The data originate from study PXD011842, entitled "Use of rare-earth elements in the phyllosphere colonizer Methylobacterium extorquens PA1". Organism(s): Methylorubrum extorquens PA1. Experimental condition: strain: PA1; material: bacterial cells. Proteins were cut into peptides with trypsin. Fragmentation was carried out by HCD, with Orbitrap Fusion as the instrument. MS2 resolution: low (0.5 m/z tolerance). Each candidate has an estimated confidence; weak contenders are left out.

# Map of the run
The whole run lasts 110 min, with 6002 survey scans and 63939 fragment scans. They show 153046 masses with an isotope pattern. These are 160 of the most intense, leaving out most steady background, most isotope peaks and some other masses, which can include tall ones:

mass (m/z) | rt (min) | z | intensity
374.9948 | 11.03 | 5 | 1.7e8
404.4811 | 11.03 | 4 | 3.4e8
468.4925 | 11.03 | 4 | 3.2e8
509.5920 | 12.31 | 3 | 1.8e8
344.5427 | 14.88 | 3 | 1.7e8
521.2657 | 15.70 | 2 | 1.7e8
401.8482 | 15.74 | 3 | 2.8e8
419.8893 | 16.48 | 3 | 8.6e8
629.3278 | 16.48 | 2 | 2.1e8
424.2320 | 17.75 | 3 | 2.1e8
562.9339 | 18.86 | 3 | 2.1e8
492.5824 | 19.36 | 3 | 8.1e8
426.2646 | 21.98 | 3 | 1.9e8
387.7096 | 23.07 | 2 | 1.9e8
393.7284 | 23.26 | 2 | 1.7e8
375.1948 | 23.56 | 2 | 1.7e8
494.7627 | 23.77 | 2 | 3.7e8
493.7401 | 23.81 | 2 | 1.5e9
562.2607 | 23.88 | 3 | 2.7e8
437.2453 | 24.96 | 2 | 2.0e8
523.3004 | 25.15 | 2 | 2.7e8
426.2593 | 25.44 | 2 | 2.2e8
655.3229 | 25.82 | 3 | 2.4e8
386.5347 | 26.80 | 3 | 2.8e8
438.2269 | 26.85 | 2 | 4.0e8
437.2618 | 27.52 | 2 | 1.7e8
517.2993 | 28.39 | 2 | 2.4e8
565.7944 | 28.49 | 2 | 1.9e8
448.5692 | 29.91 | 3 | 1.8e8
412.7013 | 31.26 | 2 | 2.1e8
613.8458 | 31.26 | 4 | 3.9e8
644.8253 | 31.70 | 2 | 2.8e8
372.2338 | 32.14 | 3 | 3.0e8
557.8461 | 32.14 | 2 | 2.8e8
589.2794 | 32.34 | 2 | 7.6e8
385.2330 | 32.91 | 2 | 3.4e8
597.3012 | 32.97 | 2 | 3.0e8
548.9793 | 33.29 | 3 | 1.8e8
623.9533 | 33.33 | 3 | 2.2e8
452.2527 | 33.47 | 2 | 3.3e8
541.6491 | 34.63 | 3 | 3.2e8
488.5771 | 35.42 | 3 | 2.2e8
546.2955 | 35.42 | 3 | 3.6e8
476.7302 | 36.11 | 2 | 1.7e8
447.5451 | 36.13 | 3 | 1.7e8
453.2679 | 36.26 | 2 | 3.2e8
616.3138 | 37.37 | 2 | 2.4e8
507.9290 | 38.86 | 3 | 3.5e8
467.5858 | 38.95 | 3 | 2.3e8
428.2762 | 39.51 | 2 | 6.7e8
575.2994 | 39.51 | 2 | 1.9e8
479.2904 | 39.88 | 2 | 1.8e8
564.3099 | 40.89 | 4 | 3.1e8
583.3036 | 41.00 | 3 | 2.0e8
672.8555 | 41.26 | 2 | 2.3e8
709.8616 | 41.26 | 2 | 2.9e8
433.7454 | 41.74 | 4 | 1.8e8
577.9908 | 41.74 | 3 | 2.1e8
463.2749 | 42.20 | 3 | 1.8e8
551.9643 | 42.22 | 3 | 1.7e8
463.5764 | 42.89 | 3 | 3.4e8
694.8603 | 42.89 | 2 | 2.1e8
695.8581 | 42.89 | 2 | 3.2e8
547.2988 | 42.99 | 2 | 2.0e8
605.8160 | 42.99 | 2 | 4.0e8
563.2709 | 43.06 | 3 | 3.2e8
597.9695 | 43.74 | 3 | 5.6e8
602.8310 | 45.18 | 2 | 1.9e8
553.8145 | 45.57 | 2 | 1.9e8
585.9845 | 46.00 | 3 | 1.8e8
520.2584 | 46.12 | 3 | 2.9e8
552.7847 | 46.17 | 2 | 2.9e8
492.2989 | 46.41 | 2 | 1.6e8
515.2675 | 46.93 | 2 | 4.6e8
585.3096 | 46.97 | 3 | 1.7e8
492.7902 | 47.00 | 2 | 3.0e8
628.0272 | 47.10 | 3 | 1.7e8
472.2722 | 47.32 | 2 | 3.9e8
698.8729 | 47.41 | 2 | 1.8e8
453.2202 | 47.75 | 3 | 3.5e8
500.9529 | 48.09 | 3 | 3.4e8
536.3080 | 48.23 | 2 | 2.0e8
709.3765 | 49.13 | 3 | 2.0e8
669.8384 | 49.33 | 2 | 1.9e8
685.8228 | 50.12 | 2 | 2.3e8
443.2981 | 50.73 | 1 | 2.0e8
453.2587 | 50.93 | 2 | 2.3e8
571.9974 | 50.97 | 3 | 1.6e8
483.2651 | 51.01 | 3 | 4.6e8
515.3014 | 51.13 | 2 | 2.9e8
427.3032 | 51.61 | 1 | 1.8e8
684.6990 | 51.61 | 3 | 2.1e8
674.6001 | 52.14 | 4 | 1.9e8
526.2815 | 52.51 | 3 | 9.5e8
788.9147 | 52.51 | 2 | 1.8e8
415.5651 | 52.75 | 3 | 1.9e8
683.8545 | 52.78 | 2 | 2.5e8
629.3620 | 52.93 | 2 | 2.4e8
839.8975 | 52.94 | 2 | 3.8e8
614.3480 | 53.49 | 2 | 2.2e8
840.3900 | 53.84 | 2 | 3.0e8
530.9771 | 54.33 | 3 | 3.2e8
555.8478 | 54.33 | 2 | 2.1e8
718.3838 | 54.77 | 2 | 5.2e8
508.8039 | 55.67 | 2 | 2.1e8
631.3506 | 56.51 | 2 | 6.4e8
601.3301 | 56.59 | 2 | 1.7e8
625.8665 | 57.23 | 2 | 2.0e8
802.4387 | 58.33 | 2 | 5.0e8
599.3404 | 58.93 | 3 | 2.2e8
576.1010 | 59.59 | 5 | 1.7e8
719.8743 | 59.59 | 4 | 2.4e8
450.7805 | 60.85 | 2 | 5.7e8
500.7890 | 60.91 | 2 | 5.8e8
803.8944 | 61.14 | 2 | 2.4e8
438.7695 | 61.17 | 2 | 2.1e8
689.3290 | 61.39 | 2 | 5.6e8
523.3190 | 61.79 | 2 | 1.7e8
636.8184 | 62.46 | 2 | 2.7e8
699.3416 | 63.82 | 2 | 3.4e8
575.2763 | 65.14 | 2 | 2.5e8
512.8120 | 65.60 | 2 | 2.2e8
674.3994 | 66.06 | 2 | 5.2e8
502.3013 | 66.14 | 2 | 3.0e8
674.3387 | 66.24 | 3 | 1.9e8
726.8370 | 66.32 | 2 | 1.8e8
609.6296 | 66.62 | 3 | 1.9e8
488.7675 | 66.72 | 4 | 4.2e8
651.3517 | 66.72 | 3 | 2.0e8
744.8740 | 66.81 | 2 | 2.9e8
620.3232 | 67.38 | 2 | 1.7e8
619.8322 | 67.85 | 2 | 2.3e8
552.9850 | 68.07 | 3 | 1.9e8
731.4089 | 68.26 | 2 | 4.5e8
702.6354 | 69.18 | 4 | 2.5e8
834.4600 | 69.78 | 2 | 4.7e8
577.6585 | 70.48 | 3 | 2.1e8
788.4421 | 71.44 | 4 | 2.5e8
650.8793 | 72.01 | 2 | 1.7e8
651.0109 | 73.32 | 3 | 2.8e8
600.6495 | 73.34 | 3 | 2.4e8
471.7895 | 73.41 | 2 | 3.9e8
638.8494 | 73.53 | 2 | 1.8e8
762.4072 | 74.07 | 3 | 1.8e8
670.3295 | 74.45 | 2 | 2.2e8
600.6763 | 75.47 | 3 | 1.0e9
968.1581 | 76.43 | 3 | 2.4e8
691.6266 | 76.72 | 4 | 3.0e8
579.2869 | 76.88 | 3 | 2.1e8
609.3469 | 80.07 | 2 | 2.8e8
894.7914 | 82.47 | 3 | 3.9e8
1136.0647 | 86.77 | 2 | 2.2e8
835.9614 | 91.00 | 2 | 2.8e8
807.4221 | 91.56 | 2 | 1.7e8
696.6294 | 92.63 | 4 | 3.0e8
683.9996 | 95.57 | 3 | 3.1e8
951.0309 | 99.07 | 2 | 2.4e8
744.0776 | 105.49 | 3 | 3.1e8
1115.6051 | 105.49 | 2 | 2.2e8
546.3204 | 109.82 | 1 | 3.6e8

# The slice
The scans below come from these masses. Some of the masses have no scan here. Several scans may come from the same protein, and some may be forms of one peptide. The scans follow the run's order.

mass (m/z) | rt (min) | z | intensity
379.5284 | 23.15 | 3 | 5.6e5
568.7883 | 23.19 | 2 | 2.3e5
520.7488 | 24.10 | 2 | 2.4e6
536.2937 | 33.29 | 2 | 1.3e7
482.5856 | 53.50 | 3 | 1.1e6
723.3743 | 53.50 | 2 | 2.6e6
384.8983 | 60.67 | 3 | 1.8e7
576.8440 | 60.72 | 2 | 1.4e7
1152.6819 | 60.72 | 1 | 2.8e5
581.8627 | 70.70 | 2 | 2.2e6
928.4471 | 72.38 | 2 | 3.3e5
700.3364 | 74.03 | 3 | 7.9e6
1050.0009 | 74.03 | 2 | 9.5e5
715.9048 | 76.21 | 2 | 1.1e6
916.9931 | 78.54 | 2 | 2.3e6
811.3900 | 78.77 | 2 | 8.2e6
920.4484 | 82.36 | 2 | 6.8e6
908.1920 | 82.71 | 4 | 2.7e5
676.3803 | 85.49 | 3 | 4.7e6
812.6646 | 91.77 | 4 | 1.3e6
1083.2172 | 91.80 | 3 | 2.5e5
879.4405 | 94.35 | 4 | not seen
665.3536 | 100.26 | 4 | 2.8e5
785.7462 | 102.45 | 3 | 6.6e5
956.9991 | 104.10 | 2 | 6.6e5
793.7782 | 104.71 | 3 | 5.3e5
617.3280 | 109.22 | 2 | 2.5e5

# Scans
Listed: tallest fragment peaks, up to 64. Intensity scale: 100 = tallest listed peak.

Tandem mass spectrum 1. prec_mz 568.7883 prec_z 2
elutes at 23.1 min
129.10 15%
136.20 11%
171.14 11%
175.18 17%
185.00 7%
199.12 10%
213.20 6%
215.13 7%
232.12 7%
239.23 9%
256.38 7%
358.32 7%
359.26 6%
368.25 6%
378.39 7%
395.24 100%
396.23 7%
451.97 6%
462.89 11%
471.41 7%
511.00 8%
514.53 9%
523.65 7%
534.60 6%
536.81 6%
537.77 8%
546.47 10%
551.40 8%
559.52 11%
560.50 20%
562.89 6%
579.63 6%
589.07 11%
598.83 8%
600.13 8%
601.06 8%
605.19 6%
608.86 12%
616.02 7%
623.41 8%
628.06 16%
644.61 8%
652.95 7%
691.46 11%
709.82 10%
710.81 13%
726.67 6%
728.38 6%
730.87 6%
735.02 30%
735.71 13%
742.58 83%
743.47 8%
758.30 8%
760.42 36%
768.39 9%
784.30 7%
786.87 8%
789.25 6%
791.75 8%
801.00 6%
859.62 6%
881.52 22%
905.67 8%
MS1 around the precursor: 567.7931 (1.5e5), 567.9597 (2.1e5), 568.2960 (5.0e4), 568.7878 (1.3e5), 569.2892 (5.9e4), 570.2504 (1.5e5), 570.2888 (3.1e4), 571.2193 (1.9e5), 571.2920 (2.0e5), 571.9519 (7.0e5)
Peptide call: VREELDYGR
Confidence: confident
Fragment annotation:
Y immonium	136.20
y1	175.18
y2-NH3	215.13
y2	232.12
b2-NH3	239.23
b2	256.38
b3-NH3	368.25
y3-NH3	378.39
y3	395.24
y3 M+1	396.23
b4	514.53
y5	623.41
b6	742.58
b6 M+1	743.47
y7	881.52
b7	905.67

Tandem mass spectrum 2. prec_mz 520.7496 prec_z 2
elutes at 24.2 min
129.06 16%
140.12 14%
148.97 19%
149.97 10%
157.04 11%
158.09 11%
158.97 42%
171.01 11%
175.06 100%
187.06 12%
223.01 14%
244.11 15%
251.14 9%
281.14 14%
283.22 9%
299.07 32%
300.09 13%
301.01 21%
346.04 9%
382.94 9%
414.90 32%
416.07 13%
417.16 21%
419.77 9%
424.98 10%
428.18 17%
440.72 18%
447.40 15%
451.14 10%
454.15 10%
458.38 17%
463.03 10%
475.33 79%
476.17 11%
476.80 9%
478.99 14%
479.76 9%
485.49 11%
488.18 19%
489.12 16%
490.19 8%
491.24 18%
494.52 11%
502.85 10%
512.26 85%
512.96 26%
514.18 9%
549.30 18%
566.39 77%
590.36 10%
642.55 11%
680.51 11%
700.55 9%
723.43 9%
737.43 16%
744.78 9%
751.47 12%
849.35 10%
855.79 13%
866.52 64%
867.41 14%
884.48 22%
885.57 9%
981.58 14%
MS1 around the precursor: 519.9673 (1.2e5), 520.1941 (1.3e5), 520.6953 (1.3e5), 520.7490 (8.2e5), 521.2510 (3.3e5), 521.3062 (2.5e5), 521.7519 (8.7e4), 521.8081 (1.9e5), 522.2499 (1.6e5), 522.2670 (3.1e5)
Peptide call: RFFDNADR
Confidence: confident
Fragment annotation:
y1	175.06
y4	475.33
y4 M+1	476.17
b4-NH3	549.30
b4	566.39
y5	590.36
b5	680.51
y6	737.43
b6	751.47
b7	866.52
b7 M+1	867.41
y7	884.48
y7 M+1	885.57

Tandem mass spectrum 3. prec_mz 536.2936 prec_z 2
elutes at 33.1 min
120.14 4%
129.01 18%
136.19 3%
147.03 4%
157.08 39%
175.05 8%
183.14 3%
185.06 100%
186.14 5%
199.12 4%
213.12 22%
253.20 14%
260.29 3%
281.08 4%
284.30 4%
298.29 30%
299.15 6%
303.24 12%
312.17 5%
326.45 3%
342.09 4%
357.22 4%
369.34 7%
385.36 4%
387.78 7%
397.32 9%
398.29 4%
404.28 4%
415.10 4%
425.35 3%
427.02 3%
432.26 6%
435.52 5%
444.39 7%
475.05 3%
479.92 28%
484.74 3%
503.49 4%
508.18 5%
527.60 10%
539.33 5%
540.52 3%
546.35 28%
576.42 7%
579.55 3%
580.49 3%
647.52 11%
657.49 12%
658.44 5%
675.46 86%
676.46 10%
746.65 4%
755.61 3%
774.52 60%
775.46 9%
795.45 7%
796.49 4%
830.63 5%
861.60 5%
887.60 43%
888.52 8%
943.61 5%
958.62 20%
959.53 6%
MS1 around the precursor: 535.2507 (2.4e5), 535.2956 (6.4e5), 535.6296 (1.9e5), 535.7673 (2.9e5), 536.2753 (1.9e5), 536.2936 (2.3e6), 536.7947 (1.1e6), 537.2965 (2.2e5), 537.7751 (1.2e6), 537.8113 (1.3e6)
Peptide call: IALVENEQR
Confidence: confident
Fragment annotation:
a2	157.08
y1	175.05
b2	185.06
b3	298.29
y2	303.24
b4	397.32
y3	432.26
y8²⁺	479.92
parent-H2O²⁺	527.60
y4	546.35
y5-H2O	657.49
y5	675.46
y5 M+1	676.46
y6	774.52
y6 M+1	775.46
y7	887.60
y7 M+1	888.52
y8	958.62
y8 M+1	959.53

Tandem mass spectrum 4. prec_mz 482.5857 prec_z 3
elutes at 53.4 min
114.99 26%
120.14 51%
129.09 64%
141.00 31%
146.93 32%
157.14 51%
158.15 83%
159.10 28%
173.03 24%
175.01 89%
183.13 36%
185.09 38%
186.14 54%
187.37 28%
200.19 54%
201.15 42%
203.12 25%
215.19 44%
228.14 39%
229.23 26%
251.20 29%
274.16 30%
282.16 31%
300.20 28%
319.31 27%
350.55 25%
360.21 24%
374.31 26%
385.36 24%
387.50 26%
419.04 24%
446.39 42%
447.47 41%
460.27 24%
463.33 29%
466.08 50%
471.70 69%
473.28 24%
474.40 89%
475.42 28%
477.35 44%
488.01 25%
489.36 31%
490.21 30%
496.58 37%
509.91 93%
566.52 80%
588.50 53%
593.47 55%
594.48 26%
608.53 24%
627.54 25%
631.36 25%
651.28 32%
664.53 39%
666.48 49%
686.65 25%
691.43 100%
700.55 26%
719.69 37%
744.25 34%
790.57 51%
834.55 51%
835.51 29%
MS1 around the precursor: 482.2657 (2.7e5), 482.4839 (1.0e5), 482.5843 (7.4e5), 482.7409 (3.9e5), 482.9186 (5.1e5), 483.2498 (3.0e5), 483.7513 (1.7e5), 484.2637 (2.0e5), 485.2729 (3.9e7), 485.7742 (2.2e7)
Peptide call: NAELALDMVDRAK
Confidence: confident
Fragment annotation:
a2	158.15
b2	186.14
y2-H2O	200.19
y6²⁺	360.21
y3	374.31
y8²⁺	474.40
y4	489.36
y9²⁺	509.91
y10²⁺	566.52
y5	588.50
y12²⁺	666.48
y7	834.55
y7 M+1	835.51

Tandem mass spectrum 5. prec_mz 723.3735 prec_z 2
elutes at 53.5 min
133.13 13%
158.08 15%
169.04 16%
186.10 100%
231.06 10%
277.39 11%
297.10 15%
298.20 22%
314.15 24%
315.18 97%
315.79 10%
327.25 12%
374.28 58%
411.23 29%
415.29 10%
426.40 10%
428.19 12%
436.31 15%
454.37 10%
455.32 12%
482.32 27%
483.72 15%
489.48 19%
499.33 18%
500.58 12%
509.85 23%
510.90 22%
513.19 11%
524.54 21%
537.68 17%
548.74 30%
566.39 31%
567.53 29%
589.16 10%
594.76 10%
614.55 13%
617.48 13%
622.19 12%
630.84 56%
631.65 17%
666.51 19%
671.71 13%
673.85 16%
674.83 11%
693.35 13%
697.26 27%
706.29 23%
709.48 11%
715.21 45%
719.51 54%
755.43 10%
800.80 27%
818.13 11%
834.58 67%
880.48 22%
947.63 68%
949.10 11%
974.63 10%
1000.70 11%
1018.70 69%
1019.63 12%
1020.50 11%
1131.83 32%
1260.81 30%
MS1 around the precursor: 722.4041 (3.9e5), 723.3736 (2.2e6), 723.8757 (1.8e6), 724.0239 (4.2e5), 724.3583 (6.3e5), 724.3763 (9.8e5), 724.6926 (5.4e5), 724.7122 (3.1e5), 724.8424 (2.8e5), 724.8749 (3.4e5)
Same neutral mass as scan 4, at another charge and at about the same time. Shared peaks include scan 4's b2, y3, y4, y7, y9²⁺, y10²⁺ and y12²⁺.
Peptide call: NAELALDMVDRAK
Confidence: confident
Fragment annotation:
b2	186.10
b3-NH3	298.20
b3	315.18
y3	374.28
b4-NH3	411.23
b4	428.19
b5-NH3	482.32
y4	489.48
b5	499.33
y9²⁺	509.85
y10²⁺	566.39
y11²⁺	630.84
y12²⁺	666.51
b7-H2O	709.48
y6	719.51
y7	834.58
y8	947.63
y9	1018.70
y9 M+1	1019.63
y10	1131.83
y11	1260.81

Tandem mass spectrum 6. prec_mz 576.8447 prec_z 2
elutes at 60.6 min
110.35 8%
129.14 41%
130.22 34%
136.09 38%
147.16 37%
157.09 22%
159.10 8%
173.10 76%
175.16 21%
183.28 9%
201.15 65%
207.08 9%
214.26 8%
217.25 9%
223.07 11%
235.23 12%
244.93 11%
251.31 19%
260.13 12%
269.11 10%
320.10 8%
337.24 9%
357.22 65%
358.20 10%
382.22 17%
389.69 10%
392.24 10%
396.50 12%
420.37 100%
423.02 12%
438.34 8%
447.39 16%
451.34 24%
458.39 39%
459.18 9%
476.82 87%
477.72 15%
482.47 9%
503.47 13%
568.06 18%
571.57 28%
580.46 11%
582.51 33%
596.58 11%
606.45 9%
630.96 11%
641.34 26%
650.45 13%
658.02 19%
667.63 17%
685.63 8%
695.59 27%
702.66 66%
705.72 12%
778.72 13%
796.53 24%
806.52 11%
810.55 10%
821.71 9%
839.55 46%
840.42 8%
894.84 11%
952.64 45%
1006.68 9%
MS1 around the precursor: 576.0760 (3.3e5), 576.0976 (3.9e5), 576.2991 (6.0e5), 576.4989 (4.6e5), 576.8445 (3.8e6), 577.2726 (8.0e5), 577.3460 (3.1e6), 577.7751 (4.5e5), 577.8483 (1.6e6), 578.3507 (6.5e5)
Peptide call: SILHMLTPLK
Confidence: confident
Fragment annotation:
y1-H2O	129.14
y1	147.16
a2	173.10
b2-H2O	183.28
b2	201.15
y2	260.13
y3	357.22
y3 M+1	358.20
y7²⁺	420.37
b4	451.34
y4	458.39
y8²⁺	476.82
parent-H2O²⁺	568.06
y5	571.57
b5	582.51
b6	695.59
y6	702.66
b7	796.53
y7	839.55
y7 M+1	840.42
y8	952.64
b9	1006.68

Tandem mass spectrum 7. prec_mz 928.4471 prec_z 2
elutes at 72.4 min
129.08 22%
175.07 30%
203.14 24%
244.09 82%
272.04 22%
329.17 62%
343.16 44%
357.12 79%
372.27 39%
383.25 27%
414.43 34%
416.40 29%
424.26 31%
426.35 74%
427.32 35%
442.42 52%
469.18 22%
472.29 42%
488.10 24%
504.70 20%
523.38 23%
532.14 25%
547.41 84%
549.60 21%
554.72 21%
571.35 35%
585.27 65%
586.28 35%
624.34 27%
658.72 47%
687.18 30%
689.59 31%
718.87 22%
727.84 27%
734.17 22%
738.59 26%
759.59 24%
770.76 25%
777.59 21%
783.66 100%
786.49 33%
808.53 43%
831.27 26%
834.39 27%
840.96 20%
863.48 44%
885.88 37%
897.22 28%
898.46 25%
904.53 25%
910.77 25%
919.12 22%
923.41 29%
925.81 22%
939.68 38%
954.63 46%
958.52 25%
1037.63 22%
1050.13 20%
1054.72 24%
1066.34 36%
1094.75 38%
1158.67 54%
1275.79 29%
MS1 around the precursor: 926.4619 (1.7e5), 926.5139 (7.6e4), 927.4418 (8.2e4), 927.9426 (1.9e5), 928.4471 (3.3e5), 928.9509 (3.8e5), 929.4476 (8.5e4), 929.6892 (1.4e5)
Peptide call: GADIIDLGM(+15.99)GNPDLDAPR
Confidence: confident
Fragment annotation:
b2	129.08
y1	175.07
b3	244.09
y2	272.04
y3	343.16
b4	357.12
y5	571.35
b6	585.27
y7	783.66
y8	897.22
y9	954.63
y11	1158.67

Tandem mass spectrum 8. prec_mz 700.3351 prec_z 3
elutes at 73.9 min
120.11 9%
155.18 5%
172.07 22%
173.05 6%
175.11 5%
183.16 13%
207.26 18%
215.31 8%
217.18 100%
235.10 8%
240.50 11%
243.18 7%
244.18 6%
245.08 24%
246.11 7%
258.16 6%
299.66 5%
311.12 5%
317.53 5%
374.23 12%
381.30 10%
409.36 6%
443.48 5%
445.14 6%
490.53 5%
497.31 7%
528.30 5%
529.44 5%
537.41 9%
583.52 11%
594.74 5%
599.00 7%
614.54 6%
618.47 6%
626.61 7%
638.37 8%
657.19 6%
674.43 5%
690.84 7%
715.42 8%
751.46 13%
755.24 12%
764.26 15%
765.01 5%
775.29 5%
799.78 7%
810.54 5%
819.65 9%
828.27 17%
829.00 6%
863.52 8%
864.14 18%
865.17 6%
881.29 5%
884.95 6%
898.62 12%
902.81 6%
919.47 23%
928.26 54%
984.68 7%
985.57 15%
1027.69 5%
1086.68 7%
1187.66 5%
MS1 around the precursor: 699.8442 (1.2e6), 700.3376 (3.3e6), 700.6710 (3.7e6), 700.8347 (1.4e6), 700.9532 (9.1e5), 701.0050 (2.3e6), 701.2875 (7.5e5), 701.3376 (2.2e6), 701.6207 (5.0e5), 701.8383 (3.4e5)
Peptide call: MLEAQEPLC(+57.02)LDFRDAYK
Confidence: confident
Fragment annotation:
F immonium	120.11
a2	217.18
b2	245.08
b3	374.23
y3	381.30
b4	445.14
b12-H2O²⁺	715.42
y12-H2O²⁺ or y12-NH3²⁺	755.24
y12²⁺	764.26
y13²⁺	828.27
y14²⁺	863.52
y15²⁺	928.26
y16²⁺	984.68
y8	1027.69
y9	1187.66

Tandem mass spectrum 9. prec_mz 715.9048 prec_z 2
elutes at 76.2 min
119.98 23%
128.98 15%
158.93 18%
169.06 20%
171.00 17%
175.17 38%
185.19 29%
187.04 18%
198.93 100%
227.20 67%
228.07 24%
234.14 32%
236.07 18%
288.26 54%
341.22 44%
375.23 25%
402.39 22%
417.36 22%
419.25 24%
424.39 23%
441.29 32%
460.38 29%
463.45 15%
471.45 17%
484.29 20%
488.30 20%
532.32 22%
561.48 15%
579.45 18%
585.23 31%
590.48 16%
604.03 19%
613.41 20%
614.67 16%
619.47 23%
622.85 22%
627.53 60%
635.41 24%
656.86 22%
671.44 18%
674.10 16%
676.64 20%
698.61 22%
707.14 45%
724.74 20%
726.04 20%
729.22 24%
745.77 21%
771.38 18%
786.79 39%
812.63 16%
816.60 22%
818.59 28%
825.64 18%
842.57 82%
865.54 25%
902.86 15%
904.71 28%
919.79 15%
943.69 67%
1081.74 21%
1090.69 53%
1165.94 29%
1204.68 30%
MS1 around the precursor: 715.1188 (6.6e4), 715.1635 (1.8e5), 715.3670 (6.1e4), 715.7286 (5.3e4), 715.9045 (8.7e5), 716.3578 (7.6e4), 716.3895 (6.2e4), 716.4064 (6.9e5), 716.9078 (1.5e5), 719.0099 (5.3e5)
Peptide call: ILNFTQSPIEIR
Confidence: confident
Fragment annotation:
y1	175.17
b2	227.20
y2	288.26
b3	341.22
y3	417.36
a4	460.38
b4	488.30
a5	561.48
y5	627.53
parent-H2O²⁺	707.14
y7	842.57
y8	943.69
y9	1090.69
y10	1204.68

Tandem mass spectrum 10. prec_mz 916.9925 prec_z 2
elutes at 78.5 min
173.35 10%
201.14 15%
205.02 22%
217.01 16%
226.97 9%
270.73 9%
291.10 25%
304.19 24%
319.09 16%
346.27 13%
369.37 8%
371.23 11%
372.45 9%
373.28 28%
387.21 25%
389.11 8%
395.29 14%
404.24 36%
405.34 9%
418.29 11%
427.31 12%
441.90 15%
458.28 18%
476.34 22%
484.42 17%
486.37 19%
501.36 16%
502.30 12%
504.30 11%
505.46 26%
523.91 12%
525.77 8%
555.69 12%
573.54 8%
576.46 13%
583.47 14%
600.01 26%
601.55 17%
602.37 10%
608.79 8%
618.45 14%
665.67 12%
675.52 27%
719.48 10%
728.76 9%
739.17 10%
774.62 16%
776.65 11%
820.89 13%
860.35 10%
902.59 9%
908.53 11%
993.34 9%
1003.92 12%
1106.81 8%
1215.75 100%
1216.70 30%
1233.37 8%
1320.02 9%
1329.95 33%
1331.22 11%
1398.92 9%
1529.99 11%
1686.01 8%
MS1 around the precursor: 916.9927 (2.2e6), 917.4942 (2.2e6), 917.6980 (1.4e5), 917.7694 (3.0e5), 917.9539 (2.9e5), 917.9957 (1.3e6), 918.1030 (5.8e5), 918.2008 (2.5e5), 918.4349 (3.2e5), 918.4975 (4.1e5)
Peptide call: FGVSLNPDTQVVATLGSK
Confidence: confident
Fragment annotation:
b2	205.02
y3	291.10
b3	304.19
b4-H2O	373.28
y4-NH3	387.21
y4	404.24
y4 M+1	405.34
a5	476.34
b5-H2O	486.37
b5	504.30
y5	505.46
y6	576.46
b6-NH3	601.55
b6	618.45
y13²⁺	665.67
y7	675.52
y8	774.62
y9	902.59
y12	1215.75
y12 M+1	1216.70
y13	1329.95
y15	1529.99
y17	1686.01

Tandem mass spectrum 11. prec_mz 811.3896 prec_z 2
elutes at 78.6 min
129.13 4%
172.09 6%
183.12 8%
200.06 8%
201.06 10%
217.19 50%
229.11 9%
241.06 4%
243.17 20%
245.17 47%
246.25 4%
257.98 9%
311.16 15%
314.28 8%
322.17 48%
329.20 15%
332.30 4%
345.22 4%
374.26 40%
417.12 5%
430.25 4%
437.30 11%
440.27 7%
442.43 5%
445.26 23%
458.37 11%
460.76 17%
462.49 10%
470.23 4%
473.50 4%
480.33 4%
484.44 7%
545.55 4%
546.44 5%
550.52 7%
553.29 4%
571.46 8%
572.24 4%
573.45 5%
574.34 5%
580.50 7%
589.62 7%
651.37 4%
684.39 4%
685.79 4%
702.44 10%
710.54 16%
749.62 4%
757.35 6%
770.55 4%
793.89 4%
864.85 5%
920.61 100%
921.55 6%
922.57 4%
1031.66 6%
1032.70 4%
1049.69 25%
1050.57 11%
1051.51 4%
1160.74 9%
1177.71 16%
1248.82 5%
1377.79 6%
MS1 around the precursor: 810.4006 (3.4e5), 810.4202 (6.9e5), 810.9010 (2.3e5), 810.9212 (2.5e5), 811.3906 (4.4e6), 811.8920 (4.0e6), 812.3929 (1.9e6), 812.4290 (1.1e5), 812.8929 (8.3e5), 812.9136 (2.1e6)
Relative to scan 8, the neutral mass is about 477.22 Da lighter. The peaks in common include that scan's b2, b3 and b4. Moved by the same mass, divided by the ion's charge: scan 8's y8 to 550.52 (y4 here), y9 to 710.54 (y5 here), y13²⁺ to 589.62 (y9²⁺ here).
Peptide call: MLEAQEPLC(+57.02)LDFR
Confidence: confident
Fragment annotation:
a2	217.19
b2	245.17
y2	322.17
b3	374.26
y3	437.30
b4	445.26
y7²⁺	460.76
y4	550.52
b5	573.45
y9²⁺	589.62
b6-H2O	684.39
b6	702.44
y5	710.54
y7	920.61
y7 M+1	921.55
y8-H2O	1031.66
y8-H2O M+1	1032.70
y8	1049.69
y8 M+1	1050.57
y9-NH3	1160.74
y9	1177.71
y10	1248.82
y11	1377.79

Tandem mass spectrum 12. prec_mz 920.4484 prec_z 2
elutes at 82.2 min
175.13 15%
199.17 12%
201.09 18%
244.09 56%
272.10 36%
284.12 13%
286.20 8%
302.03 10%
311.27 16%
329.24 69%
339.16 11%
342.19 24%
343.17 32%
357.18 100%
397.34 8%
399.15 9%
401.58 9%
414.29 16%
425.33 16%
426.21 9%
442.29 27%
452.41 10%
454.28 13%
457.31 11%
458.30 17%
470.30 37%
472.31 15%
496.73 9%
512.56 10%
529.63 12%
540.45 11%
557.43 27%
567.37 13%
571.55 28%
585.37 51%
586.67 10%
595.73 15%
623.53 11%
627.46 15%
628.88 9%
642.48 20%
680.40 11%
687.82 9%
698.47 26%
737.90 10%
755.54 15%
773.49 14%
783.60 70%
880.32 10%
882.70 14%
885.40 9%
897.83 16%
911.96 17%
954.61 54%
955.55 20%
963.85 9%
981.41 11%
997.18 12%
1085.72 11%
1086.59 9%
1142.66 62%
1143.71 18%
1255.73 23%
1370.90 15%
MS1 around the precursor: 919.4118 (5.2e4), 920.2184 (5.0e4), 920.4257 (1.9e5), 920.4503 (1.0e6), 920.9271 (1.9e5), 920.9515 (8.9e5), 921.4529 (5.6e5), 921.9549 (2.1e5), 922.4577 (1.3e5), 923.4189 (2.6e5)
Against scan 7, the neutral mass is about 16.00 Da lighter. Recurring here: scan 7's b4, b6, y1, y2, y3, y5, y7 and y9. Moved by the same mass: that scan's y11 to 1142.66.
Peptide call: GADIIDLGMGNPDLDAPR
Confidence: confident
Fragment annotation:
y1	175.13
b3	244.09
y2	272.10
a4	329.24
b4-H2O	339.16
y3	343.17
b4	357.18
a5	442.29
b5-H2O	452.41
y4	458.30
b5	470.30
a6	557.43
b6-H2O	567.37
y5	571.55
b6	585.37
b7-H2O	680.40
b7	698.47
b8	755.54
y7	783.60
y9	954.61
y9 M+1	955.55
y10	1085.72
y10 M+1	1086.59
y11	1142.66
y11 M+1	1143.71
y12	1255.73
y13	1370.90

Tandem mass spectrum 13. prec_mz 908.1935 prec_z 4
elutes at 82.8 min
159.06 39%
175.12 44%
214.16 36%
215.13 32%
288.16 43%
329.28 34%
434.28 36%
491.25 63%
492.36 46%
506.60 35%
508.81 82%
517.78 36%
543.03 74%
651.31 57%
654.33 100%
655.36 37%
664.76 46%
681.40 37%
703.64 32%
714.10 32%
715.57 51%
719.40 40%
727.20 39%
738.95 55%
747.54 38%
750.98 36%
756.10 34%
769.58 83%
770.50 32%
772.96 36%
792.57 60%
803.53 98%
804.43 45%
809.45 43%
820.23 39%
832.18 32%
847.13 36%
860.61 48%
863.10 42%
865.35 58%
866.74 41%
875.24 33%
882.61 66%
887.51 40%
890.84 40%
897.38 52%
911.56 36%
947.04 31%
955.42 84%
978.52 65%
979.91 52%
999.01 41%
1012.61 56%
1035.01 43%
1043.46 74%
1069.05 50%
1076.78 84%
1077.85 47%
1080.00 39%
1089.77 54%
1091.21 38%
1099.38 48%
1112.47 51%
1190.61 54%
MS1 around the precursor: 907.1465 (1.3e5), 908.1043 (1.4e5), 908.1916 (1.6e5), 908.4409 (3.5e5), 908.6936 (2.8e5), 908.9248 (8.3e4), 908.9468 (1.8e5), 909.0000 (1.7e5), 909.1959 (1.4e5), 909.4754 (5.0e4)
Peptide call: AAVIHGDPHLGNYTVFSEGGEAQGINLLDYGC(+57.02)VR
Confidence: confident
Fragment annotation:
y1	175.12
y3	434.28
y4	491.25
b10²⁺	506.60
y5	654.33
y5 M+1	655.36
y6	769.58
y6 M+1	770.50
b16²⁺	847.13
y7	882.61
b17²⁺	890.84
b18²⁺	955.42
y19²⁺	1043.46
b21²⁺	1076.78
b22²⁺	1112.47

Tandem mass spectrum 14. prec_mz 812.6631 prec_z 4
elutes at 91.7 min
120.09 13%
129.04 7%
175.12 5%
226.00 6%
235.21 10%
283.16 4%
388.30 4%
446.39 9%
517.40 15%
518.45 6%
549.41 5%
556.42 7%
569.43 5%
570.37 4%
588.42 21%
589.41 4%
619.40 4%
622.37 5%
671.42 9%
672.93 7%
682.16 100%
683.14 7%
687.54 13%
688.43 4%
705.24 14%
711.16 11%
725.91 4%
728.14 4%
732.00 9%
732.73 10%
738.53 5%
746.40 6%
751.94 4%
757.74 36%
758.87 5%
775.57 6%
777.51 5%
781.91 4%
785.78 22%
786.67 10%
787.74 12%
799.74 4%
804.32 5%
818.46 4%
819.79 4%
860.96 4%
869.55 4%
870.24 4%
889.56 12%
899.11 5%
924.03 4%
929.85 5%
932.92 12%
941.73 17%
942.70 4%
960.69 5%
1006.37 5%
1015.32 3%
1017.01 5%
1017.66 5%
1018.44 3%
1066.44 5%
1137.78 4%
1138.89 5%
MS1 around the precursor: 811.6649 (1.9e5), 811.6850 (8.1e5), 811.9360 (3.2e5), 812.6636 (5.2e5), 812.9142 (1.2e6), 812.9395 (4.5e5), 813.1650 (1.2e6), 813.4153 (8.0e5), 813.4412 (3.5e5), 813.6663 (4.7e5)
Peptide call: KAFVPPFVNHVFADPAGSFTTGAAMVAEVNR
Confidence: confident
Fragment annotation:
F immonium	120.09
y3	388.30
b4	446.39
y4	517.40
y4 M+1	518.45
b10²⁺	569.43
y5	588.42
y5 M+1	589.41
y6	687.54
y6 M+1	688.43
b20³⁺	711.16
b22-H2O³⁺	757.74
b14²⁺	785.78
y7	818.46
y8	889.56
y19²⁺ or b18-H2O²⁺	932.92
b18²⁺	941.73
y9	960.69
b19²⁺	1015.32
y10	1017.66
b10	1137.78

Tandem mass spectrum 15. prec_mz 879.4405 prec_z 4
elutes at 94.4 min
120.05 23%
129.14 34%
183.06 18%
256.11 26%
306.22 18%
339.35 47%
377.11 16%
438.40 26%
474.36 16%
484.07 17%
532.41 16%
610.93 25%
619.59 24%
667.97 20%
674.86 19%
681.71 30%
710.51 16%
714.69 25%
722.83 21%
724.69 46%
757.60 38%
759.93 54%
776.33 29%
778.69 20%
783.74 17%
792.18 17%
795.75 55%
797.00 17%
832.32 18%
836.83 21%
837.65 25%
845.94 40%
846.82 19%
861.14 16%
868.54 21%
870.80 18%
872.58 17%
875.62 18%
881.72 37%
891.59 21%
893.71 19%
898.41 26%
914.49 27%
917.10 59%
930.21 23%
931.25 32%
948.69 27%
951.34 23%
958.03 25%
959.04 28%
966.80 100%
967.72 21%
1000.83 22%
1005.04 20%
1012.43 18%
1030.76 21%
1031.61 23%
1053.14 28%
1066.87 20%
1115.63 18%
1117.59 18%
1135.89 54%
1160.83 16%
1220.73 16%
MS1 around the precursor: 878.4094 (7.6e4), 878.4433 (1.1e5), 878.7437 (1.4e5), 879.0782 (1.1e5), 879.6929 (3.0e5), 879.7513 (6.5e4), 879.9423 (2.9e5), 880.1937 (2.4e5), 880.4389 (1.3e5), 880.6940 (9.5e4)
Peptide call: VKSYLDYGAFTPIQVAATAALNGPDDC(+57.02)IKEMR
Confidence: fairly confident
Fragment annotation:
F immonium	120.05
y2	306.22
y10²⁺	610.93
y11²⁺	667.97
y21³⁺	757.60
y13²⁺	759.93
y14²⁺	795.75
y15²⁺	845.94
b16-H2O²⁺	868.54
y16-H2O²⁺	872.58
y16²⁺	881.72
y17²⁺	917.10
y7	951.34
y18²⁺	966.80
y19²⁺	1030.76
y21²⁺	1135.89
y10	1220.73

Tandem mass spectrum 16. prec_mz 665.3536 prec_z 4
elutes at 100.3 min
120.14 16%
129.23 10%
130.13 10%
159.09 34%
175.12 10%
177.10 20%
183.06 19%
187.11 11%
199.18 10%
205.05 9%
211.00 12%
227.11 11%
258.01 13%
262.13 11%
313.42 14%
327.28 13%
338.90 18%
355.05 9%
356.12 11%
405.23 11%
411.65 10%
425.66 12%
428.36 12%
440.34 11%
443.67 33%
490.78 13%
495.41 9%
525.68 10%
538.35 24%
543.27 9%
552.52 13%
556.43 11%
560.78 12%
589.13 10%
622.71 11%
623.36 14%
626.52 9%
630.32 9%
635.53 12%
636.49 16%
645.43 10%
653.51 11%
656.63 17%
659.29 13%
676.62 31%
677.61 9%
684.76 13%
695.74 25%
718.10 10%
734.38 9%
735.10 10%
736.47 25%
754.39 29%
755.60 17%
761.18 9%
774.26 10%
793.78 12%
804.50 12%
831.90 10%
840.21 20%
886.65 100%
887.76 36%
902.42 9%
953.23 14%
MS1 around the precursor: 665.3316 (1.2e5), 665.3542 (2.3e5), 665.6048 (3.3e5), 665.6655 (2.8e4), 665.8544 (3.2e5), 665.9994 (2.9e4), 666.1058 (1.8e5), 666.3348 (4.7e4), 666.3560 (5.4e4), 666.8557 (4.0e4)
Peptide call: AGWKLPTPEASMFAWVPIPEKFR
Confidence: confident
Fragment annotation:
F immonium	120.14
b2	129.23
W immonium	159.09
y1	175.12
b4 or y7²⁺	443.67
b5	556.43
b12²⁺ or b6-H2O	635.53
b6	653.51
y5	676.62
y5 M+1	677.61
y11²⁺	695.74
y12²⁺	761.18
y13²⁺	804.50
y14²⁺	840.21
y7	886.65
y7 M+1	887.76
y16²⁺	953.23

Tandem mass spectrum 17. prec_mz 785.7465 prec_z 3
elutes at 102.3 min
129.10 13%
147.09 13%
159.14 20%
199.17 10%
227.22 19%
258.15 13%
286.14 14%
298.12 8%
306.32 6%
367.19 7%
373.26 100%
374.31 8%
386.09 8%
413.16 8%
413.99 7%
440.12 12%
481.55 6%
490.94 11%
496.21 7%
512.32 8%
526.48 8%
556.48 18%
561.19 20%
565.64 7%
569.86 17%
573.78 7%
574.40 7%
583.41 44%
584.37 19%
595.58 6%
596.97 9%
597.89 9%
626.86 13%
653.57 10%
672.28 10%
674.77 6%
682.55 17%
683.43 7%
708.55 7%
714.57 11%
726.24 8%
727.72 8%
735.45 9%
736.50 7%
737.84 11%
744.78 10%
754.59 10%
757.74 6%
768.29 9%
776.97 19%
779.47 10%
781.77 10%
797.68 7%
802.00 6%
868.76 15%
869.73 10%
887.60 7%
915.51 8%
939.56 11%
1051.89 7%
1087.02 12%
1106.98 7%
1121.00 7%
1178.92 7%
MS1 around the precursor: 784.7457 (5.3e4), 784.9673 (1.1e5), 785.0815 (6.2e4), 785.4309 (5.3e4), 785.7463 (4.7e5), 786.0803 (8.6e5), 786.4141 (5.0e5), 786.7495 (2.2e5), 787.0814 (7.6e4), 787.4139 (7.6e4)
Compared with scan 16, this peptide measures about 303.17 Da lighter. Shared peaks include that scan's b2, b5 and b6. Moved by the same mass: that scan's y5 to 373.26 (y3 here), y7 to 583.41 (y5 here).
Peptide call: AGWKLPTPEASMFAWVPIPEK
Confidence: confident
Fragment annotation:
b2	129.10
y1	147.09
W immonium	159.14
y3	373.26
y3 M+1	374.31
b9²⁺	490.94
b10²⁺	526.48
b5	556.48
b11²⁺	569.86
y5	583.41
y5 M+1	584.37
b6	653.57
y6	682.55
y6 M+1	683.43
b14-H2O²⁺	735.45
b14²⁺	744.78
b7	754.59
y7	868.76
y7 M+1	869.73
y8	939.56
b10	1051.89

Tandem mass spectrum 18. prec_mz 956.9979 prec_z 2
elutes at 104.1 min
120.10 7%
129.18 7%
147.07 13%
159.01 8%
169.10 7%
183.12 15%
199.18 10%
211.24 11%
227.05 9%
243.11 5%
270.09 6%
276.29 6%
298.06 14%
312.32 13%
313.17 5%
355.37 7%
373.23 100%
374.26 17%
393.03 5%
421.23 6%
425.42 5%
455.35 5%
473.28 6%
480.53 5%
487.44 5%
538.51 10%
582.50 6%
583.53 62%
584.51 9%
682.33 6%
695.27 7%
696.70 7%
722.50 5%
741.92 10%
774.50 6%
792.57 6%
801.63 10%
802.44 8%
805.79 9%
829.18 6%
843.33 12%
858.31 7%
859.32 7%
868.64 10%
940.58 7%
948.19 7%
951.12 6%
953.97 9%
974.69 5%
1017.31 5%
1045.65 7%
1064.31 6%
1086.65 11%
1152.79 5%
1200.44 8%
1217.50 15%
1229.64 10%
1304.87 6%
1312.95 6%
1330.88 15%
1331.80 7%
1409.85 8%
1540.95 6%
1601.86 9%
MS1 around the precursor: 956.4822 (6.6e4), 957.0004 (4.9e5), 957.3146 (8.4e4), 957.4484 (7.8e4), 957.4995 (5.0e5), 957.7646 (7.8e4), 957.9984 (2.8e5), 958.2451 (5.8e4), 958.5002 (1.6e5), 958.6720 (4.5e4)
Compared with scan 17, the neutral mass is about 442.24 Da lighter. The peaks in common include scan 17's y1, y3, y5, y6 and y7. Shifted by that mass: scan 17's b6 to 211.24 (b2 here), b7 to 312.32 (b3 here).
Peptide call: LPTPEASMFAWVPIPEK
Confidence: confident
Fragment annotation:
F immonium	120.10
y1-H2O	129.18
y1	147.07
W immonium	159.01
a2	183.12
b2	211.24
y2	276.29
b3	312.32
y3-H2O	355.37
y3	373.23
y3 M+1	374.26
b5	538.51
y5	583.53
y5 M+1	584.51
y6	682.33
b7	696.70
y14²⁺	801.63
y7	868.64
parent-H2O²⁺	948.19
b9	974.69
b10	1045.65
y9	1086.65
y10	1217.50
y11	1304.87
b12	1330.88
b12 M+1	1331.80
b13-H2O	1409.85
b14	1540.95
y14	1601.86

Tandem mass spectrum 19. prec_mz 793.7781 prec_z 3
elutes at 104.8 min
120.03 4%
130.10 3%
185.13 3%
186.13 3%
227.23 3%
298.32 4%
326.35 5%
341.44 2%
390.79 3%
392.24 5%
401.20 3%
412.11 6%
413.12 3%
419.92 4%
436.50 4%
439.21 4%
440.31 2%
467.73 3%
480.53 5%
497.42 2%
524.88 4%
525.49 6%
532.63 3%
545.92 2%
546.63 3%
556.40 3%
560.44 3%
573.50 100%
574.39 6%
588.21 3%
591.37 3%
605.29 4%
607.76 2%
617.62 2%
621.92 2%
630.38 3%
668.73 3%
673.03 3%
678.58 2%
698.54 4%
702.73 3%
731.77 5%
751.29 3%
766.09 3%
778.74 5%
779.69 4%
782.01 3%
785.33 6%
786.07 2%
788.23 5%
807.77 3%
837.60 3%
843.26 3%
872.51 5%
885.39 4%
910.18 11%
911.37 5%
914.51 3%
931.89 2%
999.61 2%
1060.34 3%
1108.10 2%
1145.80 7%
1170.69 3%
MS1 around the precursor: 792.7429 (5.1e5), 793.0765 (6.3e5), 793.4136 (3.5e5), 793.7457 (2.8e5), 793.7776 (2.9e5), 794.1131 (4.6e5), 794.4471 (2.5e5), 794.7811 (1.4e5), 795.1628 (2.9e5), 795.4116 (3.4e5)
Peptide call: VAQLLATVPDLLPPEYAAELQK
Confidence: tentative
Fragment annotation:
b5	525.49
y10²⁺	573.50
y5	588.21

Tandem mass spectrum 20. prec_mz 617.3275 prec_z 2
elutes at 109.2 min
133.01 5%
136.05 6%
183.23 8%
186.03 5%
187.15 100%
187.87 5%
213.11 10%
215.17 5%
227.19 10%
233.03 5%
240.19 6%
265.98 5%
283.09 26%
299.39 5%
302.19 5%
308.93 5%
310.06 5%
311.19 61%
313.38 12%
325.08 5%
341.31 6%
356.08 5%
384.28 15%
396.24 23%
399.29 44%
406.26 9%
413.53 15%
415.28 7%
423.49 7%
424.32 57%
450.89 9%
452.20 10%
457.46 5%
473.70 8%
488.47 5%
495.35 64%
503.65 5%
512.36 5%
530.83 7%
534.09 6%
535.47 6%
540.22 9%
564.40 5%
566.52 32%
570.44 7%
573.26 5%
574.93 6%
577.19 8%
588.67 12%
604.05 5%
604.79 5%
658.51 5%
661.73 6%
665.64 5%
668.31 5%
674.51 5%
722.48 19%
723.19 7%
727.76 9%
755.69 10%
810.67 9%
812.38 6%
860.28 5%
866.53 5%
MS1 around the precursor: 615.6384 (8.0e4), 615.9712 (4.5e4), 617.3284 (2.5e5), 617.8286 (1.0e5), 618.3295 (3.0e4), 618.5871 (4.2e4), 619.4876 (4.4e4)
Peptide call: (-17.03)-QGAALAAVGLPDPA
Confidence: confident
Fragment annotation:
y2	187.15
b3	240.19
y3	302.19
b4	311.19
a5	396.24
y4	399.29
b5-H2O	406.26
b5	424.32
b6	495.35
y5	512.36
b7	566.52
b9	722.48
y9	810.67

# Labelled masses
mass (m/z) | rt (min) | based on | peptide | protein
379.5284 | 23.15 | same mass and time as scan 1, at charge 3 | VREELDYGR | ABC1 atypical kinase-like domain-containing protein (A0A2N9AQN0)
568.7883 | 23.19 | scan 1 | VREELDYGR | ABC1 atypical kinase-like domain-containing protein (A0A2N9AQN0)
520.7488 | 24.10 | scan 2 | RFFDNADR | Aminotransferase (A0A1S1P5F4)
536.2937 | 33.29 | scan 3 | IALVENEQR | Aminotransferase (A0A1S1P5F4)
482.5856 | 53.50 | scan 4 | NAELALDMVDRAK | mtdB
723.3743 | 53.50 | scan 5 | NAELALDMVDRAK | mtdB
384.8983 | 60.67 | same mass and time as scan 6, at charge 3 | SILHMLTPLK | mtdB
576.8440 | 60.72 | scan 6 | SILHMLTPLK | mtdB
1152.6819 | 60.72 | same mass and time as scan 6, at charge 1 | SILHMLTPLK | mtdB
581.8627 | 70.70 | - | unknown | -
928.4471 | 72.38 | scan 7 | GADIIDLGM(+15.99)GNPDLDAPR | Aminotransferase (A0A1S1P5F4)
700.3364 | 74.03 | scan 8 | MLEAQEPLC(+57.02)LDFRDAYK | mtdB
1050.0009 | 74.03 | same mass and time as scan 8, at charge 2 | MLEAQEPLC(+57.02)LDFRDAYK | mtdB
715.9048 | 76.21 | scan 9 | ILNFTQSPIEIR | ABC1 atypical kinase-like domain-containing protein (A0A2N9AQN0)
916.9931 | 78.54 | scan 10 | FGVSLNPDTQVVATLGSK | Aminotransferase (A0A1S1P5F4)
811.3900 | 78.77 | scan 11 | MLEAQEPLC(+57.02)LDFR | mtdB
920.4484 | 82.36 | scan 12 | GADIIDLGMGNPDLDAPR | Aminotransferase (A0A1S1P5F4)
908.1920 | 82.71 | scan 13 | AAVIHGDPHLGNYTVFSEGGEAQGINLLDYGC(+57.02)VR | ABC1 atypical kinase-like domain-containing protein (A0A2N9AQN0)
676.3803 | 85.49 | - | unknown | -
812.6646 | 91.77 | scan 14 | KAFVPPFVNHVFADPAGSFTTGAAMVAEVNR | mtdB
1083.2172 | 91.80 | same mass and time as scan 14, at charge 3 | KAFVPPFVNHVFADPAGSFTTGAAMVAEVNR | mtdB
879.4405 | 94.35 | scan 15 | VKSYLDYGAFTPIQVAATAALNGPDDC(+57.02)IKEMR | Aminotransferase (A0A1S1P5F4)
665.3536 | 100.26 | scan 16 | AGWKLPTPEASMFAWVPIPEKFR | Aminotransferase (A0A1S1P5F4)
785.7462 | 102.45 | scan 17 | AGWKLPTPEASMFAWVPIPEK | Aminotransferase (A0A1S1P5F4)
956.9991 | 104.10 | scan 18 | LPTPEASMFAWVPIPEK | Aminotransferase (A0A1S1P5F4)
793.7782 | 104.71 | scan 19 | VAQLLATVPDLLPPEYAAELQK (uncertain) | ABC1 atypical kinase-like domain-containing protein (A0A2N9AQN0), if the peptide is right
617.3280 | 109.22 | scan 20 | (-17.03)-QGAALAAVGLPDPA | ABC1 atypical kinase-like domain-containing protein (A0A2N9AQN0)

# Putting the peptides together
- Scans 1, 9, 13 and 20: 4 peptides of ABC1 atypical kinase-like domain-containing protein (TK0001_3036, A0A2N9AQN0, Methylorubrum extorquens). These scans cover residues 190-198, 241-252, 270-303 and 443-456 of its 456 residues. Scan 19 may belong here too.
- Scans 2, 3, 7, 10, 12, 15, 16, 17 and 18: 8 peptides of Aminotransferase (BK022_11940, A0A1S1P5F4, Methylorubrum extorquens). These scans cover residues 29-46, 85-102, 264-295, 312-334, 369-377 and 387-394 of its 406 residues.
- Scans 4, 5, 6, 8, 11 and 14: 5 peptides of NAD(P)-dependent methylene tetrahydromethanopterin dehydrogenase (mtdB, A0A2N9ATT2, Methylorubrum extorquens). These scans cover residues 4-13, 69-112 and 274-290 of its 297 residues.